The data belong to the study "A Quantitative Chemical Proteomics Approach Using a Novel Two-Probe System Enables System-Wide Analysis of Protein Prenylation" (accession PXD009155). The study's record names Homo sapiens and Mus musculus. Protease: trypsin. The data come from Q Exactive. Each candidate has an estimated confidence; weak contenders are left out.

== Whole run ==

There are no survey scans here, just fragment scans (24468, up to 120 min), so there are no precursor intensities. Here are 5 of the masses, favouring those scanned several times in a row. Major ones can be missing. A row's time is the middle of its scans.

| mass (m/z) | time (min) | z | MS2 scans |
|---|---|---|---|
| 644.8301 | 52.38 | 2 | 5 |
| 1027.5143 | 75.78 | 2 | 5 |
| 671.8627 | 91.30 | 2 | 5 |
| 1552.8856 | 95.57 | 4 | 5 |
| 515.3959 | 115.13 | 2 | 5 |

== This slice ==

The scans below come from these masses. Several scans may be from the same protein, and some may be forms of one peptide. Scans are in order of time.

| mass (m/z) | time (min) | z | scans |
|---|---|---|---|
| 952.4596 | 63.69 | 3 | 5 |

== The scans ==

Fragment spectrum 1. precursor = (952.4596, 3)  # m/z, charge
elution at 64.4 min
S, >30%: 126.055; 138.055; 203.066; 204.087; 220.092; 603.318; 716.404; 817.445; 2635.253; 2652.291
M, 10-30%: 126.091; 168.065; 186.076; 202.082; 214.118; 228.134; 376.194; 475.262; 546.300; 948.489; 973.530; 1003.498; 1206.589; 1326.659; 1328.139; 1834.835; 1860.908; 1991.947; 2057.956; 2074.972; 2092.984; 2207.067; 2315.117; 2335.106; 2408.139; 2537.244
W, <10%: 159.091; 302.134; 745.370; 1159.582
Best match: no peptide assigned

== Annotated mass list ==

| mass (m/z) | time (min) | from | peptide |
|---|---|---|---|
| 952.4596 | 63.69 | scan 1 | not assigned |